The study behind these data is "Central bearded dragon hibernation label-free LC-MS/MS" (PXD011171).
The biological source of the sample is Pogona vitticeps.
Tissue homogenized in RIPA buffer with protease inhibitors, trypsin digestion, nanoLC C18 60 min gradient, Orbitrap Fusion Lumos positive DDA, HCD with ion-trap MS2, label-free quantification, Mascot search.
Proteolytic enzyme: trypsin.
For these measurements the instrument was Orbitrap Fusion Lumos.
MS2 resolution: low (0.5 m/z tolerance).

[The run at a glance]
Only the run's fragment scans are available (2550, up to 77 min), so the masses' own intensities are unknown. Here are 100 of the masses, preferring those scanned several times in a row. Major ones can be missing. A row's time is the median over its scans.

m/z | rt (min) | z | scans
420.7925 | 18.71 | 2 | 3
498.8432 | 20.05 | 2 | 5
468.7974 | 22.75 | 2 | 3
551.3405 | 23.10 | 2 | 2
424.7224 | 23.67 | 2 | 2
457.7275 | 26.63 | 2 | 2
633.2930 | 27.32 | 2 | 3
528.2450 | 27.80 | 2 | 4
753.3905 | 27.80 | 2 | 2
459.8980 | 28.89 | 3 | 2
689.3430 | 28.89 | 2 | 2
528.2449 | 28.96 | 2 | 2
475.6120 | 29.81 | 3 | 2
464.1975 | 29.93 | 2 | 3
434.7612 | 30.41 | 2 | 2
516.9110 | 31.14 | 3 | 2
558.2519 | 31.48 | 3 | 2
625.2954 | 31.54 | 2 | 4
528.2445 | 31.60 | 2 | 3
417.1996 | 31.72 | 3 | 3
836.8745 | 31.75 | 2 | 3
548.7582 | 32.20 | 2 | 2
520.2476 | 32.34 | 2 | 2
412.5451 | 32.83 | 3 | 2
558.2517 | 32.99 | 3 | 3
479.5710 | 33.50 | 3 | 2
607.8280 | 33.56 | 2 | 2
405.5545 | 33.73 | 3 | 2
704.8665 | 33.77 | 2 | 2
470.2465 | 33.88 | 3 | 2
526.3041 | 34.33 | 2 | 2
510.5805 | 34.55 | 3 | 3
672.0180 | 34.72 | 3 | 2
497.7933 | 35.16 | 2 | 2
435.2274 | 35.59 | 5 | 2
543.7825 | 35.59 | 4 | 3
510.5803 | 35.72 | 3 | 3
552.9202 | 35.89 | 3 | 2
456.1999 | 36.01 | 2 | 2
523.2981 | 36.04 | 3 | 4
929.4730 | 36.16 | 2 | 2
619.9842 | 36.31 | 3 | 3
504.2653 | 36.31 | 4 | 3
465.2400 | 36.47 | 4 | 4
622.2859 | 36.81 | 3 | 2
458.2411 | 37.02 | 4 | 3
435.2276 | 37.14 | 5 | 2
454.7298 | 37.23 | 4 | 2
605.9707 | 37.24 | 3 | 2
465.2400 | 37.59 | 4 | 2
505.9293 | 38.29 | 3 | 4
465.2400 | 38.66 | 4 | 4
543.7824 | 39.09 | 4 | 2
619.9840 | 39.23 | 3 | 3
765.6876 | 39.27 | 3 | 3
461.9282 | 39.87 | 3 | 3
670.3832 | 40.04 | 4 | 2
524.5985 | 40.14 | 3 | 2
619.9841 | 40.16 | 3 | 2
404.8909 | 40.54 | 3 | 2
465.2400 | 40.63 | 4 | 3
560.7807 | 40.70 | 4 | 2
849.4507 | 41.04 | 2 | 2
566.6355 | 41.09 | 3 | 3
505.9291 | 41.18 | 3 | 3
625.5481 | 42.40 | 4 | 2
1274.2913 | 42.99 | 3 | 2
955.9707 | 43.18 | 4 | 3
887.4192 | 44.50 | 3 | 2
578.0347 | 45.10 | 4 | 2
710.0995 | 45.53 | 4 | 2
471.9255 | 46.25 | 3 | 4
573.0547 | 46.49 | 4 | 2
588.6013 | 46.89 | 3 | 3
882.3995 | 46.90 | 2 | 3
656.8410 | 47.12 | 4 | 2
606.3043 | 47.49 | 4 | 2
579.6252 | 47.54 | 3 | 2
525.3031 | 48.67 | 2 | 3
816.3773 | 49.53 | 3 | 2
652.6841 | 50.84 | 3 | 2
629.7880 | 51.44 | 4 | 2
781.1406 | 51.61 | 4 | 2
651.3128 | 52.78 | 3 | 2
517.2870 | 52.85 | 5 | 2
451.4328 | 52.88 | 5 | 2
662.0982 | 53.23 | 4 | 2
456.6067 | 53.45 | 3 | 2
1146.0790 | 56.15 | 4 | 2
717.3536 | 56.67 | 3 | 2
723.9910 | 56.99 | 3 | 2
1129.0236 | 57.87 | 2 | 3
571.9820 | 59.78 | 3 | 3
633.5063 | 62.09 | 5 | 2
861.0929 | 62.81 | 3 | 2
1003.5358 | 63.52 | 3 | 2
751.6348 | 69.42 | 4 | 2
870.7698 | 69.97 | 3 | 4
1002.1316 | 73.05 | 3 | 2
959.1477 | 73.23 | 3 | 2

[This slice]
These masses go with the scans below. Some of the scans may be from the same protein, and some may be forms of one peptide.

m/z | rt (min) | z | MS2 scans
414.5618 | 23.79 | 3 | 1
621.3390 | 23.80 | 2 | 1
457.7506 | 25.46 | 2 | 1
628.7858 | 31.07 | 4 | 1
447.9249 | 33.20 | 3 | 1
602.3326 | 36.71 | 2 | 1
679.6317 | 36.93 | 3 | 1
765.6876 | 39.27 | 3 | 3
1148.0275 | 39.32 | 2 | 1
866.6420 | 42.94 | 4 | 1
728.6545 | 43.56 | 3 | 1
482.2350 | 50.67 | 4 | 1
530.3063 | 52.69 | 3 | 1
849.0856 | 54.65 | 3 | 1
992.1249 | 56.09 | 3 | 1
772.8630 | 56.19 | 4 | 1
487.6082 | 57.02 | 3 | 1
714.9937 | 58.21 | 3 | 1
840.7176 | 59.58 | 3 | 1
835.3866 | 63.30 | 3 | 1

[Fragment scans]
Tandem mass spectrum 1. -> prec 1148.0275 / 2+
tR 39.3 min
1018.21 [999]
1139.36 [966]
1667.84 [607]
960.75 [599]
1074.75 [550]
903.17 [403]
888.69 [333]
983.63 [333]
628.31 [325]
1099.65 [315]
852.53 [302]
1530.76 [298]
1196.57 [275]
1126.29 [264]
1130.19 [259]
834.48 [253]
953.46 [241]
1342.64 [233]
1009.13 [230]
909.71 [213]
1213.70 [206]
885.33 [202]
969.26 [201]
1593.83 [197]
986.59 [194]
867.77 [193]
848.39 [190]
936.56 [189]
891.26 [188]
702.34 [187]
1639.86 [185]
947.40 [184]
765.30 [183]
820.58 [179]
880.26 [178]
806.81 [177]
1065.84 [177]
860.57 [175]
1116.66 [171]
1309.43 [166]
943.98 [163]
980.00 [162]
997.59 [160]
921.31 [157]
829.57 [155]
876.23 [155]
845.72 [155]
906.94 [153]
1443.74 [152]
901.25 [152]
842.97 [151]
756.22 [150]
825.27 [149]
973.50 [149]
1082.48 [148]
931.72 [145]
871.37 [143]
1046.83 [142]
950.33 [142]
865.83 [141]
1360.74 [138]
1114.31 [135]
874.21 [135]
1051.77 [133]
What each peak is:
  628.31 y(5)+
  702.34 b(6)+
  765.30 y(6)+
  834.48 b(15)++ or y(7)-H2O+
  852.53 y(7)+
  903.17 b(16)++
  953.46 y(8)+
  960.75 b(17)++
  983.63 y(17)++
  986.59 b(9)+
  1018.21 b(18)++
  1074.75 b(19)++
  1082.48 y(9)+
  1099.65 b(10)+
  1139.36 precursor-H2O++
  1196.57 y(10)+
  1213.70 b(11)+
  1342.64 b(12)+
  1443.74 b(13)+
  1530.76 b(14)+
  1593.83 y(14)+
  1639.86 a(15)+
  1667.84 b(15)+
Best hit: TVETRDGQVINETSHHDDLE
Confidence in the match: 99%
Source protein: Vimentin (VIM, A0A6J0UNM8)

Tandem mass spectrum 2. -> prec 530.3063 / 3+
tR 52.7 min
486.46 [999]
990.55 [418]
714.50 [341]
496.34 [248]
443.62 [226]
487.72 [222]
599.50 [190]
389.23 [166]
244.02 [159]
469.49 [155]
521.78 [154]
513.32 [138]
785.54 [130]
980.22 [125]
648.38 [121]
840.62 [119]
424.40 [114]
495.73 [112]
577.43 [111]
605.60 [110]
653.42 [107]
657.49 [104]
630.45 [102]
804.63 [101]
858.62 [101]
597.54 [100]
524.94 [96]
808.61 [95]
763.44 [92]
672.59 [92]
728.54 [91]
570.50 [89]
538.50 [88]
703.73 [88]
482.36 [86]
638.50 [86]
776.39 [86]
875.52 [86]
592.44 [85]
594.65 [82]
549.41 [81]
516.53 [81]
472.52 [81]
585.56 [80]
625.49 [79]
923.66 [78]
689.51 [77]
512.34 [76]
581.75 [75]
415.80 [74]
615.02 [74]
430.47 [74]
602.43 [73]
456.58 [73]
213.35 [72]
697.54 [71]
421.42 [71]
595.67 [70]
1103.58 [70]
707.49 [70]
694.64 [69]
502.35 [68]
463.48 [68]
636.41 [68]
What each peak is:
  389.23 y(3)+
  486.46 y(4)+
  495.73 b(9)++
  599.50 y(5)+
  657.49 b(6)+
  672.59 y(12)-H2O++
  697.54 y(6)-NH3+
  714.50 y(6)+
  785.54 y(7)+
  804.63 b(7)+
  875.52 b(8)+
  990.55 b(9)+
  1103.58 b(10)+
Best hit: KVKVSDFADIPTLR
Confidence in the match: 99%
Source protein: Mimecan (OGN, A0A6J0UNM0)

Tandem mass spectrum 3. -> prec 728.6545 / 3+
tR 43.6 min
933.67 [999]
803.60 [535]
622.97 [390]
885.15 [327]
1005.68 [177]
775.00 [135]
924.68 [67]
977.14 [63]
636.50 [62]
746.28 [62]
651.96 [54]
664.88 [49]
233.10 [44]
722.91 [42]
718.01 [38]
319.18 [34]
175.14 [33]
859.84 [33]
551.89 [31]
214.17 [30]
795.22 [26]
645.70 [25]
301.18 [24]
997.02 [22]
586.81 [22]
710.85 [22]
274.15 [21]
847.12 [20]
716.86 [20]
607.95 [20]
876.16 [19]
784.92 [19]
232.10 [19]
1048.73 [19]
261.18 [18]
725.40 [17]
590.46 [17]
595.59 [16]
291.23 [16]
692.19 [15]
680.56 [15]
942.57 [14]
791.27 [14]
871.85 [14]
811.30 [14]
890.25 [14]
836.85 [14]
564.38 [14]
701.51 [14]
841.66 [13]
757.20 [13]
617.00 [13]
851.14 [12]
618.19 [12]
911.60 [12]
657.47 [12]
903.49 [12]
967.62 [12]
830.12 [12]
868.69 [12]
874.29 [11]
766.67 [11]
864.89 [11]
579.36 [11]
What each peak is:
  175.14 b(2)+
  214.17 b(3)-H2O+
  301.18 b(4)-H2O+
  319.18 b(4)+
  622.97 y(20)+++
  651.96 y(21)+++
  718.01 y(15)++
  722.91 precursor-H2O+++
  746.28 y(16)++
  775.00 y(17)++
  803.60 y(18)++
  885.15 y(19)++
  924.68 y(20)-H2O++
  933.67 y(20)++
  977.14 y(21)++
  1005.68 y(22)++
Best hit: SSGSPYGGGYGSGGGSGGYGGRRF
Confidence in the match: 90%
Source protein: Heterogeneous nuclear ribonucleoprotein A3 isoform X1 (HNRNPA3, A0ABM5EU15)

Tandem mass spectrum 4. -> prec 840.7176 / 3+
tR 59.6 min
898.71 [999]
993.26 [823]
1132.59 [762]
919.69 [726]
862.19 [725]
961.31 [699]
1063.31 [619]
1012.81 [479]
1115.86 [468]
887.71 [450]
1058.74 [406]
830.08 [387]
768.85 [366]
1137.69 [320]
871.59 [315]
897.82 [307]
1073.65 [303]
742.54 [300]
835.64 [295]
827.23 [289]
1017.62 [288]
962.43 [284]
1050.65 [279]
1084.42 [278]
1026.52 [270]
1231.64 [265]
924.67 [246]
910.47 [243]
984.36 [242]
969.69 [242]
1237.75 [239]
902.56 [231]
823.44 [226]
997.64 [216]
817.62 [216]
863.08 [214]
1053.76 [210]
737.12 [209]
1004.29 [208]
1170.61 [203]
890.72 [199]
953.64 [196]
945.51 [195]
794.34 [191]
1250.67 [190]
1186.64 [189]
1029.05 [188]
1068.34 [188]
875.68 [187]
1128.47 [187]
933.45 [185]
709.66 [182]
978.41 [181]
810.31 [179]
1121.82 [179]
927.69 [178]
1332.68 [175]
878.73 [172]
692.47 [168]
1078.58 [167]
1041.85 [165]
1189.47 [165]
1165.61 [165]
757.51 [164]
What each peak is:
  692.47 y(6)+ or b(14)++
  768.85 y(15)++
  862.19 y(17)++
  919.69 y(18)++
  984.36 b(9)+
  993.26 y(19)++
  1050.65 y(9)+ or b(21)++
  1058.74 y(20)++
  1115.86 y(21)++
  1137.69 y(10)+
  1189.47 y(22)++
  1250.67 y(11)+
Best hit: AAFDMFDADGGGDISTKELGTVM(+15.99)R
Confidence in the match: 99%
Source protein: Calglandulin (TNNC2, A0A6J0URS6)

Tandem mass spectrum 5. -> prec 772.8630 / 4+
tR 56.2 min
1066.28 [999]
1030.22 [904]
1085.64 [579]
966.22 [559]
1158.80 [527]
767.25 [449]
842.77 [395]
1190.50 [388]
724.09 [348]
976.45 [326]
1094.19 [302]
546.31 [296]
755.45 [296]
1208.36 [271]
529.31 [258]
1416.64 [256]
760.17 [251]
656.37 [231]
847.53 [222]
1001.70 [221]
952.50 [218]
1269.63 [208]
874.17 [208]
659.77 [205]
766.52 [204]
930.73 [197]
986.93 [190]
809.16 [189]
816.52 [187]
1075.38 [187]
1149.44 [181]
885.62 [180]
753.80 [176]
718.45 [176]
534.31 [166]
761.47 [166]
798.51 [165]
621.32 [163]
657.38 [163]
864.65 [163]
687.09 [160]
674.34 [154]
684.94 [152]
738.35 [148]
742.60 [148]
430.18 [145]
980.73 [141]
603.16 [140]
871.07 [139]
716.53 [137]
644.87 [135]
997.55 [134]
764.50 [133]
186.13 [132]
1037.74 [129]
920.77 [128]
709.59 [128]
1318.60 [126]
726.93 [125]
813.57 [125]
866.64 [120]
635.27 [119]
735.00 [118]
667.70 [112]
What each peak is:
  186.13 b(2)+
  430.18 b(4)-NH3+
  529.31 b(5)-NH3+
  534.31 y(9)++
  546.31 b(5)+
  656.37 b(6)-H2O+
  674.34 b(6)+
  687.09 y(19)+++
  755.45 b(7)-H2O+
  766.52 y(7)+
  952.50 y(8)+
  966.22 y(17)++
  1001.70 y(18)++
  1030.22 y(19)++
  1094.19 y(20)++
  1158.80 y(21)++
  1208.36 y(22)++
  1269.63 y(11)+
  1416.64 y(12)+
Best hit: QGFNVQVEQGAGEEAKFSDDWYKEAGAK
Confidence in the match: 90%
Source protein: proton-translocating NAD(P)(+) transhydrogenase (LOC110077267, A0A6J0TE31)

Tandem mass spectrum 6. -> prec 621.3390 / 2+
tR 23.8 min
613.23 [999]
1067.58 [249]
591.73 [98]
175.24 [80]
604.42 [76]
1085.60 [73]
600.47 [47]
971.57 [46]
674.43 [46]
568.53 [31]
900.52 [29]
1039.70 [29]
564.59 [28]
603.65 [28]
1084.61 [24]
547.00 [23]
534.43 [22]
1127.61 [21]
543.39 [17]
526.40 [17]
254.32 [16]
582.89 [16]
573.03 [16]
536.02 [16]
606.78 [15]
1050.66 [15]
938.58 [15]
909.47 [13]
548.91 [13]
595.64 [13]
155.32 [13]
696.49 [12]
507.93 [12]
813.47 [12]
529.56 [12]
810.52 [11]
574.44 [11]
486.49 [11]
What each peak is:
  175.24 y(1)+
  534.43 b(10)++
  568.53 b(6)+
  613.23 precursor-NH3++
  674.43 y(5)+
  900.52 y(7)-NH3+
  971.57 y(8)-NH3+
  1039.70 a(10)+
  1067.58 b(10)+
  1127.61 y(10)-NH3+
Best hit: PGVASRKNQER
Confidence in the match: 99%
Source protein: Aspartate--tRNA ligase, cytoplasmic (DARS1, A0A6J0SJV2)

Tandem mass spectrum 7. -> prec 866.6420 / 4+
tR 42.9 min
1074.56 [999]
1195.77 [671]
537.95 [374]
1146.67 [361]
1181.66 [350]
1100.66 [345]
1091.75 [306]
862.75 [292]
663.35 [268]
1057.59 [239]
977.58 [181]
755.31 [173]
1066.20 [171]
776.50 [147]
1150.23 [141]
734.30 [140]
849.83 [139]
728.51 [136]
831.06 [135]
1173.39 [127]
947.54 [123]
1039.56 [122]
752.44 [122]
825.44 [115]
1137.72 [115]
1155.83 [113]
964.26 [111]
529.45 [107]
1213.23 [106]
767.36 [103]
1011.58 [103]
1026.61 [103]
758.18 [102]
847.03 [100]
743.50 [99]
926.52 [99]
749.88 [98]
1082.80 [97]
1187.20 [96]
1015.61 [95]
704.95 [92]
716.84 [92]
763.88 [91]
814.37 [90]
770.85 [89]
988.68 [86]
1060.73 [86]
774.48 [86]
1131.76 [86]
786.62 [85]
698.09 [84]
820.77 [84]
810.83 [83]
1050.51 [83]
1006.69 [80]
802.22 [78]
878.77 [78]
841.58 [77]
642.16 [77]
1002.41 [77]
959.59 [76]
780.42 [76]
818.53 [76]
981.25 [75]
What each peak is:
  537.95 y(9)++
  663.35 y(5)+
  776.50 y(6)+
  926.52 b(8)+
  959.59 y(8)-H2O+
  977.58 y(8)+
  1011.58 y(18)++ or a(9)+
  1015.61 b(18)++
  1039.56 b(9)+
  1066.20 b(19)++
  1074.56 y(9)+
  1091.75 y(19)++
  1195.77 b(21)++
  1213.23 y(21)++
Best hit: AHKQVC(+57.02)SDINEC(+57.02)ESGRGTTC(+57.02)VPNSIC(+57.02)INTR
Confidence in the match: 90%
Source protein: Cartilage oligomeric matrix protein isoform X1 (COMP, A0A6J0SSA3)

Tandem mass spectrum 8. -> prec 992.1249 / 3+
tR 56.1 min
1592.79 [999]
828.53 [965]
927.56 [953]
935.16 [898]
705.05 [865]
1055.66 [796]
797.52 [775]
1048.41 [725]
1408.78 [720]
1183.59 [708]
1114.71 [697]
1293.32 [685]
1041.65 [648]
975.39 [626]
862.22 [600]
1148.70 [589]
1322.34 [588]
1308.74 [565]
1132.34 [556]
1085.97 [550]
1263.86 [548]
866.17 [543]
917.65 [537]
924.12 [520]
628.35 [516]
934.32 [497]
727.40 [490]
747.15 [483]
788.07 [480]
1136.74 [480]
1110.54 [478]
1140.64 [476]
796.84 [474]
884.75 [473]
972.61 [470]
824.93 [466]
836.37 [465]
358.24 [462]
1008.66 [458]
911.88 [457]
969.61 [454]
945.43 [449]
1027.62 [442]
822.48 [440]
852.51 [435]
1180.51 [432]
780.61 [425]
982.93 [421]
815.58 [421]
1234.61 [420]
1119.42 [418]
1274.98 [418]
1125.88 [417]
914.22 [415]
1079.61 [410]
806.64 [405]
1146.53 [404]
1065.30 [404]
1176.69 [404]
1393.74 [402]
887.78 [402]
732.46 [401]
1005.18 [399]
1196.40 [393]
What each peak is:
  628.35 y(5)+
  727.40 y(6)+
  796.84 y(14)++
  828.53 y(7)+
  927.56 y(8)+
  1055.66 y(9)+
  1114.71 y(20)++
  1146.53 b(12)-H2O+
  1180.51 y(21)++
  1183.59 y(10)+
  1293.32 y(23)++
  1408.78 y(12)+
  1592.79 y(14)+
Best hit: SGSTGPEMFNVGSMPSPQQQVTVGQMHR
Confidence in the match: 99%
Source protein: Talin-2 (TLN2, A0ABM5EYZ9)

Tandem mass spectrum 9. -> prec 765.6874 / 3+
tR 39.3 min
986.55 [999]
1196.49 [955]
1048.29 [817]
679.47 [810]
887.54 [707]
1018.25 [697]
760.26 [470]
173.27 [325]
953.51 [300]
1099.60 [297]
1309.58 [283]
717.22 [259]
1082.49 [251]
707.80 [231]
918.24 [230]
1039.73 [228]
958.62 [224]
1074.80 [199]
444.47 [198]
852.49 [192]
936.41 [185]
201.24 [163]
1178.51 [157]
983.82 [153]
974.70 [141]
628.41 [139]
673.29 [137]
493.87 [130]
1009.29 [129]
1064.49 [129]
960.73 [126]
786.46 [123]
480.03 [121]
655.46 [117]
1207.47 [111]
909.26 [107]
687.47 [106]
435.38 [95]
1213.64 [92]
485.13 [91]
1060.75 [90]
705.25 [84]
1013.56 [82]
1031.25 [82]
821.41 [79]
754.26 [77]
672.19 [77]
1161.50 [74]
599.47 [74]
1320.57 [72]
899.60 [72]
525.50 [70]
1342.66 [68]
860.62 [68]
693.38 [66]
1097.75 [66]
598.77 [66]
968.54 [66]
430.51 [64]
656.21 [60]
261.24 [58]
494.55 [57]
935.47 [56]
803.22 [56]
The same neutral mass as scan 1, in a different charge state and at about the same time. The peaks in common include that scan's b(18)++, b(19)++, y(5)+, y(7)+, y(8)+, y(9)+, y(10)+ and y(17)++.
What each peak is:
  173.27 a(2)+
  201.24 b(2)+
  261.24 y(2)+
  444.47 b(8)++
  493.87 b(9)++
  628.41 y(5)+
  655.46 y(11)++
  672.19 b(12)++
  679.47 b(18)+++
  705.25 y(12)++
  852.49 y(7)+
  887.54 b(8)+
  935.47 y(8)-H2O+
  953.51 y(8)+
  960.73 b(17)++
  968.54 b(9)-H2O+
  974.70 y(17)-H2O++
  983.82 y(17)++
  986.55 b(9)+
  1018.25 b(18)++
  1048.29 y(18)++
  1064.49 y(9)-H2O+
  1074.80 b(19)++
  1082.49 y(9)+
  1097.75 y(19)++
  1099.60 b(10)+
  1178.51 y(10)-H2O+
  1196.49 y(10)+
  1213.64 b(11)+
  1309.58 y(11)+
  1342.66 b(12)+
Best hit: TVETRDGQVINETSHHDDLE
Confidence in the match: 99%
Source protein: Vimentin (VIM, A0A6J0UNM8)

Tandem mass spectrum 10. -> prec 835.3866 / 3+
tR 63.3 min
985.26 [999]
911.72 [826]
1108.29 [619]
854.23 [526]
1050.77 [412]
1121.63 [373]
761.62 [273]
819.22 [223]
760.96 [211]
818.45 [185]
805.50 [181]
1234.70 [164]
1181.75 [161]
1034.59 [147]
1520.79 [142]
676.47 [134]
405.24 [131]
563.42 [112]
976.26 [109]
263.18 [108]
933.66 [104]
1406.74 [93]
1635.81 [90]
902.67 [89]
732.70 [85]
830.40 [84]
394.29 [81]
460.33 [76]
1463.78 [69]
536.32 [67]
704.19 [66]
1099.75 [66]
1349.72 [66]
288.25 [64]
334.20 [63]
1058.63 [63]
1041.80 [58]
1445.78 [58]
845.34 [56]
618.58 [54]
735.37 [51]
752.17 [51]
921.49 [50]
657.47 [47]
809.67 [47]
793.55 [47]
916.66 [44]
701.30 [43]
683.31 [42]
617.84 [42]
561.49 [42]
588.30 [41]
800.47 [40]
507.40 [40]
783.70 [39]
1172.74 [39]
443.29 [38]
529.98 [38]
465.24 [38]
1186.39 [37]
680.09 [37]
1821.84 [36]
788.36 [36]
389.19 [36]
Relative to scan 4, this peptide measures about 15.99 Da lighter. Moved by the same mass, divided by the ion's charge: that scan's y(10)+ to 1121.63, y(11)+ to 1234.70, y(15)++ to 760.96, y(17)++ to 854.23, y(18)++ to 911.72.
What each peak is:
  288.25 y(2)-H2O+
  405.24 y(3)+ or b(4)+
  536.32 b(5)+
  561.49 y(10)++
  563.42 y(5)+
  617.84 y(11)++
  676.47 y(6)+
  683.31 b(6)+
  704.19 y(13)++
  732.70 y(14)++
  760.96 y(15)++
  805.50 y(7)+
  818.45 y(16)++
  854.23 y(17)++
  902.67 y(18)-H2O++
  911.72 y(18)++
  933.66 y(8)+
  976.26 y(19)-H2O++
  985.26 y(19)++
  1034.59 y(9)+
  1050.77 y(20)++ or b(21)++
  1108.29 y(21)++
  1121.63 y(10)+
  1172.74 y(22)-H2O++
  1181.75 y(22)++
  1234.70 y(11)+
  1349.72 y(12)+
  1406.74 y(13)+
  1445.78 y(14)-H2O+
  1463.78 y(14)+
  1520.79 y(15)+
  1635.81 y(16)+
  1821.84 y(18)+
Best hit: AAFDMFDADGGGDISTKELGTVMR
Confidence in the match: 99%
Source protein: Calglandulin (TNNC2, A0A6J0URS6)

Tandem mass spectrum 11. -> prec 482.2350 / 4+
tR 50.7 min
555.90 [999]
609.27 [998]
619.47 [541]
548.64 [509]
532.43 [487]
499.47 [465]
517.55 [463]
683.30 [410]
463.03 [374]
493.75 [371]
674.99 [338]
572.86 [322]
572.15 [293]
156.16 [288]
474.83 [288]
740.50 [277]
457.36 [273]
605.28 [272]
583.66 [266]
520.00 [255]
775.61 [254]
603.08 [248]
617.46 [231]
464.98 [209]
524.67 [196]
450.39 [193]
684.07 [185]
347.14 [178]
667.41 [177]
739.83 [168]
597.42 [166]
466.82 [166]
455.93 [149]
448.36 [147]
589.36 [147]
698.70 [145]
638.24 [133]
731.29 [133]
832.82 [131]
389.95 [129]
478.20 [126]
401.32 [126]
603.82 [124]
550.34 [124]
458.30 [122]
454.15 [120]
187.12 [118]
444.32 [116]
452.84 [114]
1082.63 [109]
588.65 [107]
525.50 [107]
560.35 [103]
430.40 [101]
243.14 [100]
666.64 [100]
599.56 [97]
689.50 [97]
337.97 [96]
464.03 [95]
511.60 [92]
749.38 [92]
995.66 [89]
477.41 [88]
What each peak is:
  156.16 y(1)+
  243.14 y(2)+
  347.14 y(8)+++
  493.75 y(12)+++
  517.55 y(13)+++
  520.00 y(8)++
  555.90 y(14)+++
  583.66 y(9)++
  609.27 y(15)+++
  619.47 y(10)++
  683.30 y(11)++
  739.83 y(12)++
  775.61 y(13)++
  832.82 y(14)++
Best hit: TC(+57.02)DALQAKIREAYYSH
Confidence in the match: 99%
Source protein: proton-translocating NAD(P)(+) transhydrogenase (LOC110077267, A0A6J0TE31)

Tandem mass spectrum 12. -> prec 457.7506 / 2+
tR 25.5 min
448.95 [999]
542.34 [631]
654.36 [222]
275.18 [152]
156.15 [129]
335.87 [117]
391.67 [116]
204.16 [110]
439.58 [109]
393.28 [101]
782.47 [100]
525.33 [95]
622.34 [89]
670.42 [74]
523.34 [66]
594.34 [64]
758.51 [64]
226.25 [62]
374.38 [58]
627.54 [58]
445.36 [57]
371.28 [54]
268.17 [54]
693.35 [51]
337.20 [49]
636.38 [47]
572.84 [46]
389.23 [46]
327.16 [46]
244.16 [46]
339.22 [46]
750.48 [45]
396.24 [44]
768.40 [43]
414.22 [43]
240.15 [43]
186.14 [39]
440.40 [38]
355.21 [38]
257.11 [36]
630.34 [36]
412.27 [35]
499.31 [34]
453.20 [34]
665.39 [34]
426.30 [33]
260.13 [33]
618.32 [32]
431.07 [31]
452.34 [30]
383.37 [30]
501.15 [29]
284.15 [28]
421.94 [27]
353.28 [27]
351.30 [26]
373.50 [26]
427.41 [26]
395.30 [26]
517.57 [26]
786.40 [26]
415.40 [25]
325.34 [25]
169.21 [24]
What each peak is:
  186.14 y(2)-H2O+
  204.16 y(2)+
  275.18 y(3)+
  335.87 y(7)++
  355.21 b(3)-H2O+
  393.28 y(8)++
  445.36 y(5)+
  448.95 precursor-H2O++
  453.20 b(4)-NH3+
  523.34 b(5)-H2O+
  525.33 y(6)-NH3+
  542.34 y(6)+
  622.34 b(6)-H2O+
  670.42 y(7)+
  693.35 b(7)-H2O+
  750.48 b(8)-H2O+
Best hit: EDKPAVAGK
Confidence in the match: 99%
Source protein: Heat shock protein beta-6 (HSPB6, A0A6J0VBQ9)

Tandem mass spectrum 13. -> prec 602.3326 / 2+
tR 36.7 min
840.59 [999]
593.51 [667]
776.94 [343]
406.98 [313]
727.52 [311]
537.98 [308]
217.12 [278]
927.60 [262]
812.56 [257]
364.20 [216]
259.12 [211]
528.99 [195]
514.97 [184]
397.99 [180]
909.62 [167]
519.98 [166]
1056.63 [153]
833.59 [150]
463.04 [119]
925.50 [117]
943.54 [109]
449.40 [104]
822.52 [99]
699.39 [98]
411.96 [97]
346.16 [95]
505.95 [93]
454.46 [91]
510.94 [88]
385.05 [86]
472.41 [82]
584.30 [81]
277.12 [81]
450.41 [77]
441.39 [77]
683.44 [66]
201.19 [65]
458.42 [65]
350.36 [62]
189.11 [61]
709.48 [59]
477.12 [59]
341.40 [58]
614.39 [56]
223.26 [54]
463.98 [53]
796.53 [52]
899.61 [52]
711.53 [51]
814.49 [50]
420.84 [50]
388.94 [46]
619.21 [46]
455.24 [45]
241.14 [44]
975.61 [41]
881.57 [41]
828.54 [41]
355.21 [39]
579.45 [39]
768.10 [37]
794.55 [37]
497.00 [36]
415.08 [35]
What each peak is:
  201.19 a(2)+
  259.12 y(2)-H2O+
  277.12 y(2)+
  346.16 y(3)-H2O+
  364.20 y(3)+
  477.12 y(4)+
  528.99 b(9)++ or y(9)-H2O++
  537.98 y(9)++
  593.51 precursor-H2O++
  614.39 b(5)+
  709.48 b(6)-H2O+
  727.52 b(6)+
  812.56 a(7)+
  822.52 b(7)-H2O+
  840.59 b(7)+
  899.61 a(8)+
  909.62 b(8)-H2O+
  927.60 b(8)+
  975.61 y(8)+
  1056.63 b(9)+
Best hit: EVRKTIISEE
Confidence in the match: 99%
Source protein: Myosin-4-like (LOC110075058, A0ABM5FMB9)

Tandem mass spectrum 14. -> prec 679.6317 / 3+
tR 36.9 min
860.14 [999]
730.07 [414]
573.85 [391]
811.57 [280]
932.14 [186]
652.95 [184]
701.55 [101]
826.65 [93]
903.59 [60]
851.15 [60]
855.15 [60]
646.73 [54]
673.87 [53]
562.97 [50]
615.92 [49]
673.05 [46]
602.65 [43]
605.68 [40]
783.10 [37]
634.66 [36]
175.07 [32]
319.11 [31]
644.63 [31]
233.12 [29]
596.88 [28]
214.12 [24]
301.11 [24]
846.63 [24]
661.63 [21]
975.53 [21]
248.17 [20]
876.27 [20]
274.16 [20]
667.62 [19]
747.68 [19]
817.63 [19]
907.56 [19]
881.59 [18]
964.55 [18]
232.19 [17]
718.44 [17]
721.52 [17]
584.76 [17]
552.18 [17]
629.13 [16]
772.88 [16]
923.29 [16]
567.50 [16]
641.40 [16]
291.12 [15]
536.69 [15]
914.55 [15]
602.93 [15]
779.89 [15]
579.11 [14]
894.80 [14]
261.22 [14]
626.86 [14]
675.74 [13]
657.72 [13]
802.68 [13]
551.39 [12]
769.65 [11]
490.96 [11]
Relative to scan 3, the neutral mass is about 147.07 Da lighter. Recurring here: that scan's b(4)+. Moved by the same mass, divided by the ion's charge: scan 3's y(16)++ to 673.05 (y(15)++ here), y(17)++ to 701.55 (y(16)++ here), y(18)++ to 730.07 (y(17)++ here), y(19)++ to 811.57 (y(18)++ here), y(20)++ to 860.14 (y(19)++ here).
What each peak is:
  214.12 b(3)-H2O+
  301.11 b(4)-H2O+
  319.11 b(4)+
  562.97 y(13)++
  573.85 y(19)+++
  605.68 b(15)-H2O++
  673.05 y(15)++
  673.87 precursor-H2O+++
  701.55 y(16)++
  730.07 y(17)++
  811.57 y(18)++
  860.14 y(19)++
  903.59 y(20)++
  932.14 y(21)++ or b(22)++
  975.53 y(22)++
Best hit: SSGSPYGGGYGSGGGSGGYGGRR
Confidence in the match: 99%
Source protein: Heterogeneous nuclear ribonucleoprotein A3 isoform X1 (HNRNPA3, A0ABM5EU15)

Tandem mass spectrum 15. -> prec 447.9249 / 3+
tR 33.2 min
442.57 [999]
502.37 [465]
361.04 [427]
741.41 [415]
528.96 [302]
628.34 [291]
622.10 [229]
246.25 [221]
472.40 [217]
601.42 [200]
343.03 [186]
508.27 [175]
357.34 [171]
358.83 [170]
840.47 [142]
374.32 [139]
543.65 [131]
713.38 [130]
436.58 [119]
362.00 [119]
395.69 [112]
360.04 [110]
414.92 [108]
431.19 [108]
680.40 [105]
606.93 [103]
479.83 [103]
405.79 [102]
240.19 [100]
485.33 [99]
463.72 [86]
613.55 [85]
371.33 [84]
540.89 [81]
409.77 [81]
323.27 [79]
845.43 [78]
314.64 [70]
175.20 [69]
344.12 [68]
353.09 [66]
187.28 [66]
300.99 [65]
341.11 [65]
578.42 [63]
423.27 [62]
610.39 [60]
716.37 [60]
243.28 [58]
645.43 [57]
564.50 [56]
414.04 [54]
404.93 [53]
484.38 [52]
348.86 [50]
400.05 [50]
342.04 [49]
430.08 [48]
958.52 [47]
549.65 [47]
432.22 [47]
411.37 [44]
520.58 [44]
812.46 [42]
What each peak is:
  175.20 y(1)+
  246.25 y(2)+
  314.64 b(5)++
  371.33 b(3)+ or b(6)++
  374.32 y(3)+
  484.38 y(4)-H2O+
  502.37 y(4)+
  564.50 y(9)++
  601.42 y(5)+
  610.39 b(5)-H2O+
  622.10 y(10)++
  628.34 b(5)+
  741.41 b(6)+
  840.47 b(7)+
Best hit: VDREQLVQKAR
Confidence in the match: 99%
Source protein: 14-3-3 protein gamma (YWHAG, A0A6J0UKS1)

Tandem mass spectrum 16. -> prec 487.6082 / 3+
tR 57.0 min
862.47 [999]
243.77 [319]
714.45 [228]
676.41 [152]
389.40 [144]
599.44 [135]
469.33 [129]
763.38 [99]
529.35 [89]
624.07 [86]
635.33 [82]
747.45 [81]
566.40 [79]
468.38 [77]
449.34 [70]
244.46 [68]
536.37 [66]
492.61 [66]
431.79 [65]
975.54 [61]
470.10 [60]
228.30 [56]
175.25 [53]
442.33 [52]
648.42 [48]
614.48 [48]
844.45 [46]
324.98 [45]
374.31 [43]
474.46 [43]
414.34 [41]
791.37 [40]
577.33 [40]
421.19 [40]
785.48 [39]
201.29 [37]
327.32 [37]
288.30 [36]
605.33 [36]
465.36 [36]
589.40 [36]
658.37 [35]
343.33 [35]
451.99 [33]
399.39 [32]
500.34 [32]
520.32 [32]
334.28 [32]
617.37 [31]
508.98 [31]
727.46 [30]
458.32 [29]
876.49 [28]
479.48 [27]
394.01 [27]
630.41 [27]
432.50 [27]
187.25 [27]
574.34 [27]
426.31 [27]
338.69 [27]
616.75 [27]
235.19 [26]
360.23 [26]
Against scan 2, this peptide measures about 128.09 Da lighter. Recurring here: that scan's y(3)+, y(5)+, y(6)+ and y(7)+. Shifted by that mass, divided by the ion's charge: scan 2's b(6)+ to 529.35 (b(5)+ here), b(7)+ to 676.41 (b(6)+ here), b(8)+ to 747.45 (b(7)+ here), b(9)+ to 862.47 (b(8)+ here), b(9)++ to 431.79 (b(8)++ here).
What each peak is:
  175.25 y(1)+
  228.30 b(2)+
  243.77 y(4)++
  288.30 y(2)+
  327.32 b(3)+
  338.69 b(6)++
  374.31 b(7)++
  389.40 y(3)+
  414.34 b(4)+
  431.79 b(8)++
  468.38 y(4)-H2O+
  469.33 y(4)-NH3+
  529.35 b(5)+
  599.44 y(5)+
  617.37 y(11)++
  635.33 b(12)-H2O++ or b(12)-NH3++
  658.37 b(6)-H2O+
  676.41 b(6)+
  714.45 y(6)+
  747.45 b(7)+
  785.48 y(7)+
  844.45 b(8)-H2O+
  862.47 b(8)+
  975.54 b(9)+
Best hit: VKVSDFADIPTLR
Confidence in the match: 99%
Source protein: Mimecan (OGN, A0A6J0UNM0)

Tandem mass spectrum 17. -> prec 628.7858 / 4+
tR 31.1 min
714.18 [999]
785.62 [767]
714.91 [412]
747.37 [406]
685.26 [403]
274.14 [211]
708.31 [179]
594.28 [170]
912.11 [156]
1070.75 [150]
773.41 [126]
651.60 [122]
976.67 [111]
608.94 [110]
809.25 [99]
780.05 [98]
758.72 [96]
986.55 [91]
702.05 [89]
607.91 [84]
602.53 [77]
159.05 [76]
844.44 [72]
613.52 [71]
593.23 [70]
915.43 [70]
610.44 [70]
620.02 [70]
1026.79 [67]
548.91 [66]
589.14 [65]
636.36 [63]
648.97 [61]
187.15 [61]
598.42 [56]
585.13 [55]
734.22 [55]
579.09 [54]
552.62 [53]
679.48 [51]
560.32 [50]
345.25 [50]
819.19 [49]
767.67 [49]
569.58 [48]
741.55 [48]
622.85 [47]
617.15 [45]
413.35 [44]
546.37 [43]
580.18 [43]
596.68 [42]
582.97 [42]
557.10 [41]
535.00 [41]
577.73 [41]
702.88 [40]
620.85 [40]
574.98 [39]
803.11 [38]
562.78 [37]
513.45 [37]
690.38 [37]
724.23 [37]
What each peak is:
  159.05 b(2)+
  274.14 b(3)+
  345.25 a(4)+
  636.36 y(5)+
  651.60 y(17)+++
  685.26 y(18)+++
  714.18 y(19)+++
  747.37 b(8)+
  773.41 y(6)+
  785.62 y(21)+++
  809.25 y(22)+++
  819.19 y(14)++
  844.44 y(7)+
  912.11 y(16)++
  915.43 y(8)+
  976.67 y(17)++
  986.55 y(9)+
  1070.75 y(19)++
Best hit: SADVSTEGETRQHQAAAHSNMER
Confidence in the match: 99%
Source protein: Xin actin-binding repeat-containing protein 2 isoform X1 (XIRP2, A0ABM5EXT8)

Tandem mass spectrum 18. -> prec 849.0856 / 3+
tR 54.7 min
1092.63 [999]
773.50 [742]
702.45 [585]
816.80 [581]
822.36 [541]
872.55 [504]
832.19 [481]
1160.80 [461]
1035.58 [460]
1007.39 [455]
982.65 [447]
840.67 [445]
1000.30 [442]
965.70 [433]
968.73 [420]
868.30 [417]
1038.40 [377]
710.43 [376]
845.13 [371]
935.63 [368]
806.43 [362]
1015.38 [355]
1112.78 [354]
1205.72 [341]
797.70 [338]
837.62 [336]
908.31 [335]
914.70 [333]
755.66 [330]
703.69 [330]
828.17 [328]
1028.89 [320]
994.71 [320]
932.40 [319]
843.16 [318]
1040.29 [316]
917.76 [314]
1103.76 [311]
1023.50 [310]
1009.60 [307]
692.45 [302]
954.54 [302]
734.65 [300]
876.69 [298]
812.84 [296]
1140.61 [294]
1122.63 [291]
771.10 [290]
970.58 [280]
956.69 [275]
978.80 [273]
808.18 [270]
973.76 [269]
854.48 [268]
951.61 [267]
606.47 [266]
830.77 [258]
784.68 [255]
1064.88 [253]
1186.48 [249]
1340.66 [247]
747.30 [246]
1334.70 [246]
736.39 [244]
What each peak is:
  606.47 b(12)++
  702.45 y(7)+
  710.43 b(7)+
  736.39 y(22)+++
  773.50 y(8)+
  837.62 b(16)++
  843.16 precursor-H2O+++
  854.48 y(9)-H2O+
  872.55 y(9)+
  954.54 b(9)+
  1035.58 y(10)+
  1040.29 y(21)++
  1092.63 y(11)+
  1122.63 b(11)-H2O+
  1140.61 b(11)+
  1205.72 y(12)+
  1334.70 y(13)+
  1340.66 b(13)+
Best hit: SHNQGGEPFSVAELGYVAGTSPRGK
Confidence in the match: 99%
Source protein: Microtubule-associated protein (LOC110082539, A0ABM5GME4)

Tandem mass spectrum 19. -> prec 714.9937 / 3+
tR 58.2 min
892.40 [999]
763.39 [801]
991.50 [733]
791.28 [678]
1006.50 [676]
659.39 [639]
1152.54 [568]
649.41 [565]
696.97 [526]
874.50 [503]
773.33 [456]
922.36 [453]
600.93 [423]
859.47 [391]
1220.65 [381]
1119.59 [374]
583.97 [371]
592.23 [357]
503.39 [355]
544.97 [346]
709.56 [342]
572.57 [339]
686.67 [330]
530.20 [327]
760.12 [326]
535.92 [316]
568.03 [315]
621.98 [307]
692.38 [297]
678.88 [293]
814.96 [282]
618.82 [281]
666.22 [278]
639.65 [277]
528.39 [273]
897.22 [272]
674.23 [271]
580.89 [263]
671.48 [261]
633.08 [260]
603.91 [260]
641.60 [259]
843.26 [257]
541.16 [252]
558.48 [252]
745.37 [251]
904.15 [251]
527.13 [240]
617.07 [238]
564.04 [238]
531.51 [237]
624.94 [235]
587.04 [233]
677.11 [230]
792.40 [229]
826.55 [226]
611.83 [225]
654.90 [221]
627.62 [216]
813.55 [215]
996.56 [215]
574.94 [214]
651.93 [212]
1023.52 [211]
What each peak is:
  527.13 b(5)-H2O+
  592.23 y(6)+
  649.41 y(7)+
  674.23 b(6)-H2O+
  677.11 y(13)++
  692.38 b(6)+
  745.37 y(8)-H2O+
  763.39 y(8)+
  791.28 b(7)+
  792.40 b(7)+ isotope
  892.40 y(9)+
  922.36 b(8)+
  991.50 y(10)+
  1023.52 b(9)+
  1152.54 b(10)+
Best hit: EKGDDFVMTEVENGGMLGSK
Confidence in the match: 99%
Source protein: Pyruvate kinase (PKM, A0ABM5EXZ5)

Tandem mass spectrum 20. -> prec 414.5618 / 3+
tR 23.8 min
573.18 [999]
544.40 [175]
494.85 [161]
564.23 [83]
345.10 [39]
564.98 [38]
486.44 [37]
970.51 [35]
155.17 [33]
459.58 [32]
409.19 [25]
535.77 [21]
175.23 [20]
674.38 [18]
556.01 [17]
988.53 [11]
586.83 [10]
What each peak is:
  155.17 b(2)+
  175.23 y(1)+
  459.58 y(7)++
  494.85 y(8)++
  544.40 y(9)++
  564.23 y(10)-H2O++ or y(10)-NH3++
  573.18 y(10)++
  674.38 y(5)+
  970.51 y(8)-H2O+
  988.53 y(8)+
Best hit: PGVASRKNQER
Confidence in the match: 99%
Source protein: Aspartate--tRNA ligase, cytoplasmic (DARS1, A0A6J0SJV2)

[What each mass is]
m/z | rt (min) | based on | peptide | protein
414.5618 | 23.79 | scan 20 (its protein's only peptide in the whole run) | PGVASRKNQER | DARS1 (rests on one peptide)
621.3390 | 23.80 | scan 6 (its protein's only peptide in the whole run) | PGVASRKNQER | DARS1 (rests on one peptide)
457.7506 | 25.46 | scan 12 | EDKPAVAGK | HSPB6
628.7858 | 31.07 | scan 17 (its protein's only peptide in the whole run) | SADVSTEGETRQHQAAAHSNMER | XIRP2 (rests on one peptide)
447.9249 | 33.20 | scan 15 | VDREQLVQKAR | YWHAG
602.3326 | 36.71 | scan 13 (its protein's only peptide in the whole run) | EVRKTIISEE | Myosin-4-like (A0ABM5FMB9) (rests on one peptide)
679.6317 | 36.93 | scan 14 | SSGSPYGGGYGSGGGSGGYGGRR | HNRNPA3
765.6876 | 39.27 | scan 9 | TVETRDGQVINETSHHDDLE | VIM
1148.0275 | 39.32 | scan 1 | TVETRDGQVINETSHHDDLE | VIM
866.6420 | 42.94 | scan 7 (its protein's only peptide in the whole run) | AHKQVC(+57.02)SDINEC(+57.02)ESGRGTTC(+57.02)VPNSIC(+57.02)INTR | COMP (rests on one peptide)
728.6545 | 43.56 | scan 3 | SSGSPYGGGYGSGGGSGGYGGRRF | HNRNPA3
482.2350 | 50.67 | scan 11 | TC(+57.02)DALQAKIREAYYSH | proton-translocating NAD(P)(+) transhydrogenase (A0A6J0TE31)
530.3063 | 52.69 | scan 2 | KVKVSDFADIPTLR | OGN
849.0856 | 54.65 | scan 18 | SHNQGGEPFSVAELGYVAGTSPRGK | Microtubule-associated protein (A0ABM5GME4)
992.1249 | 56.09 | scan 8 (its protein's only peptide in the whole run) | SGSTGPEMFNVGSMPSPQQQVTVGQMHR | TLN2 (rests on one peptide)
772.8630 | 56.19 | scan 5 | QGFNVQVEQGAGEEAKFSDDWYKEAGAK | proton-translocating NAD(P)(+) transhydrogenase (A0A6J0TE31)
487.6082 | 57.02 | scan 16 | VKVSDFADIPTLR | OGN
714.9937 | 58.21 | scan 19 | EKGDDFVMTEVENGGMLGSK | PKM
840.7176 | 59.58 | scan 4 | AAFDMFDADGGGDISTKELGTVM(+15.99)R | TNNC2
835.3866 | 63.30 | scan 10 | AAFDMFDADGGGDISTKELGTVMR | TNNC2

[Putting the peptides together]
- Scans 2 and 16: 2 peptides of Mimecan (OGN, A0A6J0UNM0). These scans cover residues 141-154 of its 307 residues.
- Scans 3 and 14: 2 peptides of Heterogeneous nuclear ribonucleoprotein A3 isoform X1 (HNRNPA3, A0ABM5EU15). These scans cover residues 353-376 of its 376 residues.
- Scans 5 and 11: 2 peptides of proton-translocating NAD(P)(+) transhydrogenase (LOC110077267, A0A6J0TE31). These scans cover residues 81-108 and 1068-1083 of its 1083 residues.